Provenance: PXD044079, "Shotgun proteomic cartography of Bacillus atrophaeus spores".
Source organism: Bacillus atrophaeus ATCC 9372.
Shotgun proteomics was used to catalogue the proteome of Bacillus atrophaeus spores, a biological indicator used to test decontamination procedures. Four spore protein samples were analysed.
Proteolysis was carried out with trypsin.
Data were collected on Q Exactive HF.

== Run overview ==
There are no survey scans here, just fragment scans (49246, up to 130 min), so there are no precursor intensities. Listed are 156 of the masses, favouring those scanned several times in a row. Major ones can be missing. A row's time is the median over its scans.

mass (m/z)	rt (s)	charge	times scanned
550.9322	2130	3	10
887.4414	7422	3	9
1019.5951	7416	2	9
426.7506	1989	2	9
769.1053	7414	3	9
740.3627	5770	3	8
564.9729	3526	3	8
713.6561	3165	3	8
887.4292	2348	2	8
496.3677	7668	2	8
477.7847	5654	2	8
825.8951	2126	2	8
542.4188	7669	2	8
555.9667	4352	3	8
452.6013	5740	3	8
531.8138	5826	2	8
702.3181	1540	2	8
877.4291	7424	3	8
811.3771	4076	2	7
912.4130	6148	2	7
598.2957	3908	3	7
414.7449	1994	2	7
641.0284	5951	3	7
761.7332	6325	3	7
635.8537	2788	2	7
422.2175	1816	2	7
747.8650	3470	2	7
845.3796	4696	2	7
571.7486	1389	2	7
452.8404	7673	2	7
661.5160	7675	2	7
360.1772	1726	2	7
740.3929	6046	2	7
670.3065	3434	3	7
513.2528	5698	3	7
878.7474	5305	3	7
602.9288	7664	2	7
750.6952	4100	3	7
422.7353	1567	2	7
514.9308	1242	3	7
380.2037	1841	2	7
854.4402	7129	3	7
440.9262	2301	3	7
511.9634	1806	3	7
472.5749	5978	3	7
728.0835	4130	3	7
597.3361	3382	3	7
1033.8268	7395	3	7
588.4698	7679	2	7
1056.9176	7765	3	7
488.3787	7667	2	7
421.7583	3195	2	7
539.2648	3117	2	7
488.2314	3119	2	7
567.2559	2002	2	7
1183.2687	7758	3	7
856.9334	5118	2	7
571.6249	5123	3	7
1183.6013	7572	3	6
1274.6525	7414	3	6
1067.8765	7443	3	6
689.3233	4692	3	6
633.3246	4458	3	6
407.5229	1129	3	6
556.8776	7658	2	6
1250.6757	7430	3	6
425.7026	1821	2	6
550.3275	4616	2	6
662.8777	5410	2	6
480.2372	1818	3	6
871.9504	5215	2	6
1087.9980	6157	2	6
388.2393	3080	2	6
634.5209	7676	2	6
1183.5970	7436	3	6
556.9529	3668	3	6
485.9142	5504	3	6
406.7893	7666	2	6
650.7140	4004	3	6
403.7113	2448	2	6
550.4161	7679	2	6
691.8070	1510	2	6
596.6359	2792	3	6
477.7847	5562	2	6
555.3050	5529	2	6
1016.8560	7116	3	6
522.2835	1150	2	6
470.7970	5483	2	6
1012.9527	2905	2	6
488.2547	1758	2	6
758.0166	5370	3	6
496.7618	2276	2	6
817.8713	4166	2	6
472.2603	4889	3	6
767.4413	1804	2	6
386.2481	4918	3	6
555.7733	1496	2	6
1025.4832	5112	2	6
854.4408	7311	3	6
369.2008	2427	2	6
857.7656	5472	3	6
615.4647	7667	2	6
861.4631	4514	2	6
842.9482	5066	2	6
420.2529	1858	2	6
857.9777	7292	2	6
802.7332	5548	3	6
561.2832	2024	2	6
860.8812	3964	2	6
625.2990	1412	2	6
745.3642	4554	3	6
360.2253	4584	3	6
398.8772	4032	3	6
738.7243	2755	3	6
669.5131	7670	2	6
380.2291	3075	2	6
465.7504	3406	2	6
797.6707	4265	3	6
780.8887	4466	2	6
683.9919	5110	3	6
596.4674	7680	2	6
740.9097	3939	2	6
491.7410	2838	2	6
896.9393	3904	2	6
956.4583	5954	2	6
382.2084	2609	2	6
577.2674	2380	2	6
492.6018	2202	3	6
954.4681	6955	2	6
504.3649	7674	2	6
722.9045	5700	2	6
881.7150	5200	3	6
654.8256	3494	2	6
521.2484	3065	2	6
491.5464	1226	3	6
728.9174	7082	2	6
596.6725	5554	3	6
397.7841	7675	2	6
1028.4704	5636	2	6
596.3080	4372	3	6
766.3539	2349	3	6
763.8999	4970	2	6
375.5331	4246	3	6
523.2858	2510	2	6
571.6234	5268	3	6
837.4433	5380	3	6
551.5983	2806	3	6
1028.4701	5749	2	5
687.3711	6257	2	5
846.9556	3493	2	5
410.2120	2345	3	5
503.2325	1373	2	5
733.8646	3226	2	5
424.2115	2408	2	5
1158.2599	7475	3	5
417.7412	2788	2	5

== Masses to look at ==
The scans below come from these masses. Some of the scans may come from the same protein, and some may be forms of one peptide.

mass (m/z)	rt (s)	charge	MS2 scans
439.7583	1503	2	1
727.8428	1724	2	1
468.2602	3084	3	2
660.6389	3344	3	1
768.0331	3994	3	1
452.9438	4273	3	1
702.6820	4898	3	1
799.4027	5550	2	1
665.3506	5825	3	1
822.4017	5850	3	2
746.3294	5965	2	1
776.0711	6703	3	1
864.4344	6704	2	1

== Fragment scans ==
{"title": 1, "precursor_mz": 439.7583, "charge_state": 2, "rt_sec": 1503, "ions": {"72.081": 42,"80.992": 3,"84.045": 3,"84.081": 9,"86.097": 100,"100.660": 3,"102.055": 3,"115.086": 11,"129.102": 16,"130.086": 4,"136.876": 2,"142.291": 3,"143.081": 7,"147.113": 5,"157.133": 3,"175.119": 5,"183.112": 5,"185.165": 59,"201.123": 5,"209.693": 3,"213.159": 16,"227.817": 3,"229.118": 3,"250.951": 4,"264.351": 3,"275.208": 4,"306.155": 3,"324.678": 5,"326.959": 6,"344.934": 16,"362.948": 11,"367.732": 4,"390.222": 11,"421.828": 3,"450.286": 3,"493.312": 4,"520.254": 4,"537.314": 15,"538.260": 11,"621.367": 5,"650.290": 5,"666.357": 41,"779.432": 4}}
Fragment ions:
72.081 imm(V)
84.045 imm(E-H2O)
84.081 imm(K-NH3)
86.097 imm(L/I)
102.055 imm(E)
129.102 y1-H2O
130.086 y1-NH3
147.113 y1
185.165 a2
213.159 b2
324.678 y5-H2O 2+
390.222 y6 2+
450.286 y3
520.254 ESFR internal
537.314 y4
666.357 y5
779.432 y6
Candidates, best first:
1. VIESFRK	very strong
Protein: Aryl-phospho-beta-d-glucosidase (BATR1942_20385, A0ABM5M498)

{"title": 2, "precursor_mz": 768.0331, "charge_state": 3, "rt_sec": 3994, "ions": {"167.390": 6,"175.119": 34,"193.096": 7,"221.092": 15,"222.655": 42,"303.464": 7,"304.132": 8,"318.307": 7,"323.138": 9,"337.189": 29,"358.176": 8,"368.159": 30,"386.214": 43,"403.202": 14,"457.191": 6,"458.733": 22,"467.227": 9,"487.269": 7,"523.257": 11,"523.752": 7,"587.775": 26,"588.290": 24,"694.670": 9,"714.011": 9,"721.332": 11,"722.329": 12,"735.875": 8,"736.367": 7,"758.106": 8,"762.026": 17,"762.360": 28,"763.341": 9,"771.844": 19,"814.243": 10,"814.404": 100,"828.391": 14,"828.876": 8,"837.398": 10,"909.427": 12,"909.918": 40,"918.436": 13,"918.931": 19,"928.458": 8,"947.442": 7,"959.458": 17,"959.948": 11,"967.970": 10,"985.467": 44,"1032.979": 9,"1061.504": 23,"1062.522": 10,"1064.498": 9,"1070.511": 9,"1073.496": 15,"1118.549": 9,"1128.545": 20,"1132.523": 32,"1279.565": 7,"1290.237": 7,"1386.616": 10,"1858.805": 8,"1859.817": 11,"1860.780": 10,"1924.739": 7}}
Fragment ions:
175.119 y1
193.096 a2
221.092 b2
222.655 y3 2+
337.189 y5 2+
368.159 b3
458.733 y7 2+
467.227 b4
523.257 y8 2+
587.775 y9 2+
694.670 y16 3+
762.026 prec-H2O 3+
762.360 prec-NH3 3+
771.844 y12-NH3 2+
828.391 y13-NH3 2+
909.427 y14-H2O 2+
909.918 y14-NH3 2+
918.436 y14 2+
918.931 y14 2+ M+1
959.458 y15-NH3 2+
967.970 y15 2+
1032.979 y16-NH3 2+
1061.504 y17-NH3 2+
1064.498 b17 2+
1128.545 b9
1386.616 b11
1858.805 b15
1859.817 b15 M+1
Candidates, best first:
1. YGFVYINRDEENENDLRR	very strong
Protein: Aryl-phospho-beta-d-glucosidase (BATR1942_20385, A0ABM5M498)

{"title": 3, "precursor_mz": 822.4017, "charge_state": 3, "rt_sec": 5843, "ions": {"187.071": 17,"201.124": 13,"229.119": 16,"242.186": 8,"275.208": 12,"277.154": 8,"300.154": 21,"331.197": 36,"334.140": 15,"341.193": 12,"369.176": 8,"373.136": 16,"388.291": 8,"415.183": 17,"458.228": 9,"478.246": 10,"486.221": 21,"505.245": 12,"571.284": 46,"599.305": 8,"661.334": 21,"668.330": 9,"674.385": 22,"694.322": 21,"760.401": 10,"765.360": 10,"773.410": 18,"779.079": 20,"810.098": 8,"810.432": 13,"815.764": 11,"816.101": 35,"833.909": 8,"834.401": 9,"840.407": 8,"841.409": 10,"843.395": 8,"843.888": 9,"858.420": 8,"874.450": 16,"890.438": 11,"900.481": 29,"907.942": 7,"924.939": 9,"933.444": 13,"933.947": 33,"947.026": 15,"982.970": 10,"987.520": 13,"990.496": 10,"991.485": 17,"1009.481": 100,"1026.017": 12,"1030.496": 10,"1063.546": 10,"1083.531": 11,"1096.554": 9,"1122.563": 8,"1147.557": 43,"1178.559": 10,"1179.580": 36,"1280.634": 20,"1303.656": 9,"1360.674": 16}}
Fragment ions:
187.071 b2
201.124 LS internal
229.119 DI internal
300.154 b3
341.193 y3
415.183 b4
478.246 y4
486.221 b5
505.245 y9 2+
599.305 b6
668.330 b7-H2O
694.322 y6
765.360 y7
833.909 y15 2+
890.438 y16 2+
924.939 y17-H2O 2+
933.947 y17 2+
990.496 y18 2+
991.485 y9-H2O
1009.481 y9
1026.017 y19 2+
1083.531 y20 2+
1122.563 y10
1179.580 y11
1280.634 y12
Candidates, best first:
1. ADIDALSIEEQTGLPFASEHHGK	very strong
Protein: N-acetyldiaminopimelate deacetylase (BATR1942_04860, A0ABM5LVN0)

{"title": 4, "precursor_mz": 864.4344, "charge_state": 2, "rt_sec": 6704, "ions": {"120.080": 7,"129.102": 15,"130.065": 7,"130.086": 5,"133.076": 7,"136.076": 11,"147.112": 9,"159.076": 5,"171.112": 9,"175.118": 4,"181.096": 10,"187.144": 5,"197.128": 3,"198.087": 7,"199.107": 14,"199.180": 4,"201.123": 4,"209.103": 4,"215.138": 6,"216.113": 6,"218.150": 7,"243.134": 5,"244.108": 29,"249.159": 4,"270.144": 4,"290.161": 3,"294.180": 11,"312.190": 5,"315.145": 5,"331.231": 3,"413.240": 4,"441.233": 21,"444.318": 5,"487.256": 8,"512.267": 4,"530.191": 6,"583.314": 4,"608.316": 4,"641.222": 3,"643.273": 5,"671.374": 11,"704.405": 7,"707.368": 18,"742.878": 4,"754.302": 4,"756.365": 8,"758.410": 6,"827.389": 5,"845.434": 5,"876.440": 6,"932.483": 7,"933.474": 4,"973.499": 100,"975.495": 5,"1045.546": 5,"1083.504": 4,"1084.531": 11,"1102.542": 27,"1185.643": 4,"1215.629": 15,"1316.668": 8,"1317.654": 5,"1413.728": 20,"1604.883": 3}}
Fragment ions:
129.102 y1-H2O
130.086 y1-NH3
147.112 y1
171.112 PT-CO internal
181.096 PT-H2O internal
187.144 TI-CO internal
197.128 TI-H2O internal
199.107 PT internal
201.123 y2-NH3
215.138 TI internal
216.113 a2
218.150 y2
243.134 IE internal
244.108 b2
270.144 APT internal
294.180 PTI-H2O internal
312.190 PTI internal
315.145 b3
331.231 y3
441.233 PTIE internal
444.318 y4
487.256 y9 2+
530.191 PGDME internal
608.316 y11 2+
643.273 PGDMEL internal
704.405 y6
707.368 y13 2+
742.878 y14 2+
876.440 y8
973.499 y9
1084.531 y10-H2O
1102.542 y10
1215.629 y11
1316.668 y12
1413.728 y13
Candidates, best first:
1. GWAPTIEPGDMELLAK	very strong
Protein: Aryl-phospho-beta-d-glucosidase (BATR1942_20385, A0ABM5M498)

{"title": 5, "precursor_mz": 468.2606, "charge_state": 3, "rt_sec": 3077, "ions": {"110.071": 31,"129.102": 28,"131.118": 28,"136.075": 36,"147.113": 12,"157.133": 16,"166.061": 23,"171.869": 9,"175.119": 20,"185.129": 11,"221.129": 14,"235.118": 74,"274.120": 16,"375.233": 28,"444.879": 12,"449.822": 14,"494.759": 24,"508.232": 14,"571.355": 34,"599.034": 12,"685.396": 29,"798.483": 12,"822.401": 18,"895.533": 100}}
Fragment ions:
110.071 imm(H)
175.119 y1
235.118 PH internal
274.120 b2
375.233 y3
508.232 b4
571.355 y5
685.396 y6
798.483 y7
895.533 y8
Candidates, best first:
1. IC[Carbamidomethyl]PHPINPVTVR	very strong
Protein: Nuclease/nucleotidase/phosphoesterase (BATR1942_14010, A0ABM5M0M4)

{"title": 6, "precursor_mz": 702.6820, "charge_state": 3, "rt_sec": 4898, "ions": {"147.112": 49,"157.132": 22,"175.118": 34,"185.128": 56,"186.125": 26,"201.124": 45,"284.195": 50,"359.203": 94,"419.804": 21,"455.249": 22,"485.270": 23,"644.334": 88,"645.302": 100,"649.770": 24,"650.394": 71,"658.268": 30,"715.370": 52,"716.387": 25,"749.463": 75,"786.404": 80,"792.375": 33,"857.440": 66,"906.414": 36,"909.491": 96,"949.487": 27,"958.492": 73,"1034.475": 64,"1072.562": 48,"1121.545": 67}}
Fragment ions:
175.118 y1
201.124 b3 2+
455.249 y7 2+
645.302 b5
650.394 y5
749.463 y6
792.375 b6
906.414 b7
909.491 y7
1034.475 b8
1072.562 y8
Candidates, best first:
1. RMIEDFNQYC[Carbamidomethyl]VALYKR	very strong
Protein: Aryl-phospho-beta-d-glucosidase (BATR1942_20385, A0ABM5M498)
Probably co-isolated: LAVYTAAAGIDPSR, charge 2, m/z 702.88; its peaks: b2 185.128, b3 284.195, y3 359.203, y6 644.334, y7 715.370, y10 958.492

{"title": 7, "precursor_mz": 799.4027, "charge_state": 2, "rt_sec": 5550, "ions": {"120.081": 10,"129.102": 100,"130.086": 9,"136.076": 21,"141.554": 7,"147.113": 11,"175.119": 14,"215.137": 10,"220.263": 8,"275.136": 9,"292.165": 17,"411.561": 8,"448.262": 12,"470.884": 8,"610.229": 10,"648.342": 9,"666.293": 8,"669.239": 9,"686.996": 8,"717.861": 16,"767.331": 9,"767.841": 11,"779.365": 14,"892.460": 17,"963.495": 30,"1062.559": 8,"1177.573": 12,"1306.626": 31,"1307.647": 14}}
Fragment ions:
129.102 y1-H2O
130.086 y1-NH3
136.076 imm(Y)
147.113 y1
275.136 b2-NH3
292.165 b2
448.262 y4
648.342 y6
717.861 y13 2+
779.365 y7
892.460 y8
963.495 y9
1062.559 y10
1177.573 y11
1306.626 y12
Candidates, best first:
1. YKEDVALMAEMGLK	very strong
Protein: Aryl-phospho-beta-d-glucosidase (BATR1942_20385, A0ABM5M498)

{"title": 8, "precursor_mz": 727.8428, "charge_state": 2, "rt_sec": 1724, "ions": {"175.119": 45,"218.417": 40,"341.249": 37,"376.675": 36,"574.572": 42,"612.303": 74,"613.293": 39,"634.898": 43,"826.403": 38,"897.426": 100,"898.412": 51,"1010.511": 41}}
Fragment ions:
175.119 y1
612.303 y4
826.403 y6
897.426 y7
1010.511 y8
Candidates, best first:
1. GTNGDIAVDHYHR	strong
Protein: Aryl-phospho-beta-d-glucosidase (BATR1942_20385, A0ABM5M498)

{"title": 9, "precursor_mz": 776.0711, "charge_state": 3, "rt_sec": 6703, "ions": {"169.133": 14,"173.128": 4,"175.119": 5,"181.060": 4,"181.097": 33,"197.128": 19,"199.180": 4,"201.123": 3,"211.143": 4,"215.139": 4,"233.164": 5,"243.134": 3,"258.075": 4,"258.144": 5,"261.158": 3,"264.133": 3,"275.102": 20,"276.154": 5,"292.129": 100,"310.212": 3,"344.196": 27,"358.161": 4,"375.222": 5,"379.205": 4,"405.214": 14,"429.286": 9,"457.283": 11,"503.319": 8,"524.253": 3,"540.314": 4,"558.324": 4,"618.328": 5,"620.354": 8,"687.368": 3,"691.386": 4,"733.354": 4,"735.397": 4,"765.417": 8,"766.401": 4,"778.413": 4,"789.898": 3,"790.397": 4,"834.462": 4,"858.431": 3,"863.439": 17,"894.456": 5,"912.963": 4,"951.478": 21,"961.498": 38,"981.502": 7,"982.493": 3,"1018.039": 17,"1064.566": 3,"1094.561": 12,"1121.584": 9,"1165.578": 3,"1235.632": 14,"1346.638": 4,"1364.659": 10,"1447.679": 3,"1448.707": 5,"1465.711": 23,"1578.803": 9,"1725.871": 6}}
Fragment ions:
169.133 PV-CO internal
197.128 PV internal
211.143 LP internal
215.139 IT internal
233.164 FI-CO internal
258.144 y2-H2O
261.158 FI internal
264.133 a2
275.102 b2-NH3
276.154 y2
292.129 b2
310.212 LPV internal
344.196 PVF internal
375.222 y3
405.214 b3
457.283 LPVF internal
503.319 y4
558.324 PVFIT internal
687.368 PVFITE internal
733.354 y13 2+
765.417 y6
789.898 y14 2+
790.397 y14 2+ M+1
863.439 y15 2+
894.456 y7
912.963 y16 2+
951.478 y8
961.498 y17 2+
1018.039 y18 2+
1064.566 y9
1121.584 y10
1235.632 y11
1346.638 y12-H2O
1364.659 y12
1448.707 y13-NH3
1465.711 y13
1578.803 y14
1725.871 y15
Candidates, best first:
1. YQLPVFITENGLGEFDKVEK	very strong
Protein: Aryl-phospho-beta-d-glucosidase (BATR1942_20385, A0ABM5M498)

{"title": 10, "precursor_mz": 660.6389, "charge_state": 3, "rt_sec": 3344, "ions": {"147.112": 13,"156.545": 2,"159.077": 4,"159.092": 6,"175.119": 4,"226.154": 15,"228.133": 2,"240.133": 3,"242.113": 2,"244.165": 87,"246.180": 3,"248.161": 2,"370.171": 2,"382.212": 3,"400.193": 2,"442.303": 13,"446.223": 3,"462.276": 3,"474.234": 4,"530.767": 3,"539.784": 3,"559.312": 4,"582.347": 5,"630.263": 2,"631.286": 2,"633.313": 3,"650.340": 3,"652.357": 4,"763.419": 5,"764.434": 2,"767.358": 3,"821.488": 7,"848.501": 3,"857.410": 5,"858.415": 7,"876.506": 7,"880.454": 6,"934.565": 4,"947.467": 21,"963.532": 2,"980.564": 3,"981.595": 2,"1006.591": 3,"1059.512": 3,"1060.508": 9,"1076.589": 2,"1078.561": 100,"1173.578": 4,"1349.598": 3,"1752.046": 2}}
Fragment ions:
147.112 y1
159.077 b2
159.092 imm(W)
240.133 b3-H2O
248.161 y2
474.234 y8 2+
631.286 b6
947.467 y8
Candidates, best first:
1. ASVQNMSEWPEESKETK	strong
Protein: Nuclease/nucleotidase/phosphoesterase (BATR1942_14010, A0ABM5M0M4)

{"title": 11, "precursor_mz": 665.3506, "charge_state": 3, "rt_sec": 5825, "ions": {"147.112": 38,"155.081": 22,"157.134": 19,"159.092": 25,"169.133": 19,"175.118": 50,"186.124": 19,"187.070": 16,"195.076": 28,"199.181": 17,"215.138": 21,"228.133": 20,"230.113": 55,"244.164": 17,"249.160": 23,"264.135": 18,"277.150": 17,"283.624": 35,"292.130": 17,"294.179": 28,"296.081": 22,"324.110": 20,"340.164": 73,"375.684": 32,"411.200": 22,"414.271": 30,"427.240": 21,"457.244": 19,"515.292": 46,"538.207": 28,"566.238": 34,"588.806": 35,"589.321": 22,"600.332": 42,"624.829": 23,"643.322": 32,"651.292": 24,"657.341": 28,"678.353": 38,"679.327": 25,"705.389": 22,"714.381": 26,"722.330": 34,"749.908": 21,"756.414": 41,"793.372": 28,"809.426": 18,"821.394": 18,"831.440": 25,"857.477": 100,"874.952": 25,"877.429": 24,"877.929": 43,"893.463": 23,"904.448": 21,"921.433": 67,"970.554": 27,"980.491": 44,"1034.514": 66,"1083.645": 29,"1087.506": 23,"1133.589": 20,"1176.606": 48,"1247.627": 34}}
Fragment ions:
175.118 y1
230.113 b2
340.164 b3-H2O
515.292 y4
678.353 y5
921.433 y7
1034.514 y8
1133.589 y9
1247.627 y10
Candidates, best first:
1. TQQYLLNVLNEYPKDR	very strong
Protein: N-acetyldiaminopimelate deacetylase (BATR1942_04860, A0ABM5LVN0)

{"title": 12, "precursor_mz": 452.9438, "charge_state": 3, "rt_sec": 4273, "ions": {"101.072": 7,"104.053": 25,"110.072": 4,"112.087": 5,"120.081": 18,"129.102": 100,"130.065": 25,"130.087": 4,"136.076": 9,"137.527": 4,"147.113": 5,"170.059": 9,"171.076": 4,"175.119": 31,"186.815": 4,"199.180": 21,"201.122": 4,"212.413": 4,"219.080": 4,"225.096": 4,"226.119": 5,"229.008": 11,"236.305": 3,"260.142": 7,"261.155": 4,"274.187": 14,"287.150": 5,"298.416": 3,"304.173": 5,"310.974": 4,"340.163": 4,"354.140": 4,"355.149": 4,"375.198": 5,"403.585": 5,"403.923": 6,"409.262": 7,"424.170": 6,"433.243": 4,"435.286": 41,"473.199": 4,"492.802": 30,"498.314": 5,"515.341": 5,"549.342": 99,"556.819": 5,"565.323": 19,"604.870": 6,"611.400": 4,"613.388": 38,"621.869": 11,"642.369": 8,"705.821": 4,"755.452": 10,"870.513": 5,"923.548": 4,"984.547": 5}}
Fragment ions:
101.072 imm(Q)
104.053 imm(M)
112.087 imm(R-NH3)
175.119 y1
260.142 b2
409.262 y10 3+
435.286 y7 2+
492.802 y8 2+
498.314 y4-NH3
515.341 y4
549.342 y9 2+
604.870 y10-NH3 2+
611.400 y5-NH3
613.388 y10 2+
Candidates, best first:
1. MKIDQLIAIRR	very strong
Protein: N-acetyldiaminopimelate deacetylase (BATR1942_04860, A0ABM5LVN0)

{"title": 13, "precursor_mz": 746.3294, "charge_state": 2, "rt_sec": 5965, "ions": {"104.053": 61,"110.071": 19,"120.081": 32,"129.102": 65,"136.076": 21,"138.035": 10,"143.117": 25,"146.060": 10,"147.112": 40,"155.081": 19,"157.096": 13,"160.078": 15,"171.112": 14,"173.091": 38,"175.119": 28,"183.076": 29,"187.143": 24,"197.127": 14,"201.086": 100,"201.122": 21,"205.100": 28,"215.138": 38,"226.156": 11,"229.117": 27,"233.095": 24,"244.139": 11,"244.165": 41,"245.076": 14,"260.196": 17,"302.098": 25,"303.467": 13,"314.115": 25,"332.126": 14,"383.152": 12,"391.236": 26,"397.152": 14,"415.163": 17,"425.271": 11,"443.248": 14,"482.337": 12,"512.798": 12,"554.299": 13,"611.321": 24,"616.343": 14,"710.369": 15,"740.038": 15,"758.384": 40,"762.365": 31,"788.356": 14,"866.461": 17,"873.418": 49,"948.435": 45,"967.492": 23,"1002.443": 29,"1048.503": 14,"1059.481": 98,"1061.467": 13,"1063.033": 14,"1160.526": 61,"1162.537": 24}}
Fragment ions:
104.053 imm(M)
120.081 imm(F)
129.102 y1-H2O
136.076 imm(Y)
147.112 y1
173.091 a2
183.076 b2-H2O
201.086 b2
205.100 MT-CO internal
233.095 MT internal
245.076 ED internal
260.196 y2
302.098 GED internal
314.115 b3-H2O
332.126 b3
391.236 y3
415.163 b4-H2O
554.299 y4
611.321 y5
758.384 y6
873.418 y7
1059.481 y9
1160.526 y10
Candidates, best first:
1. EAMTGEDFGYMLK	very strong
Protein: N-acetyldiaminopimelate deacetylase (BATR1942_04860, A0ABM5LVN0)
Probably co-isolated: LTLDVWTDGSTGPK, charge 2, m/z 745.38; its peaks: b2 215.138, y2 244.165, b4 443.248, y8 762.365, y9 948.435, y11 1162.537

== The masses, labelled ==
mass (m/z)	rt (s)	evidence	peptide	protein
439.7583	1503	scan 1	VIESFRK	Aryl-phospho-beta-d-glucosidase (A0ABM5M498)
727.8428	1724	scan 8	GTNGDIAVDHYHR	Aryl-phospho-beta-d-glucosidase (A0ABM5M498)
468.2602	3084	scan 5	IC[Carbamidomethyl]PHPINPVTVR	Nuclease/nucleotidase/phosphoesterase (A0ABM5M0M4)
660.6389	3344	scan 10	ASVQNMSEWPEESKETK	Nuclease/nucleotidase/phosphoesterase (A0ABM5M0M4)
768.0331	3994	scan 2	YGFVYINRDEENENDLRR	Aryl-phospho-beta-d-glucosidase (A0ABM5M498)
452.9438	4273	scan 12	MKIDQLIAIRR	N-acetyldiaminopimelate deacetylase (A0ABM5LVN0)
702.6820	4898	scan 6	RMIEDFNQYC[Carbamidomethyl]VALYKR	Aryl-phospho-beta-d-glucosidase (A0ABM5M498)
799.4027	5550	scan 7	YKEDVALMAEMGLK	Aryl-phospho-beta-d-glucosidase (A0ABM5M498)
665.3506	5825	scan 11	TQQYLLNVLNEYPKDR	N-acetyldiaminopimelate deacetylase (A0ABM5LVN0)
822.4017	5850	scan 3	ADIDALSIEEQTGLPFASEHHGK	N-acetyldiaminopimelate deacetylase (A0ABM5LVN0)
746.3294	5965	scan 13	EAMTGEDFGYMLK	N-acetyldiaminopimelate deacetylase (A0ABM5LVN0)
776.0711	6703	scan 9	YQLPVFITENGLGEFDKVEK	Aryl-phospho-beta-d-glucosidase (A0ABM5M498)
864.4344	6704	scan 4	GWAPTIEPGDMELLAK	Aryl-phospho-beta-d-glucosidase (A0ABM5M498)

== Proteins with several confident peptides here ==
- Scans 1, 2, 4, 6, 7, 8 and 9: 7 peptides of Aryl-phospho-beta-d-glucosidase (BATR1942_20385, A0ABM5M498). These scans cover residues 51-77, 142-157, 208-214, 275-290, 370-389 and 441-458 of its 478 residues.
- Scans 3, 11, 12 and 13: 4 peptides of N-acetyldiaminopimelate deacetylase (BATR1942_04860, A0ABM5LVN0). These scans cover residues 1-11, 26-41, 68-90 and 317-329 of its 374 residues.
- Scans 5 and 10: 2 peptides of Nuclease/nucleotidase/phosphoesterase (BATR1942_14010, A0ABM5M0M4). These scans cover residues 247-263 and 339-350 of its 462 residues.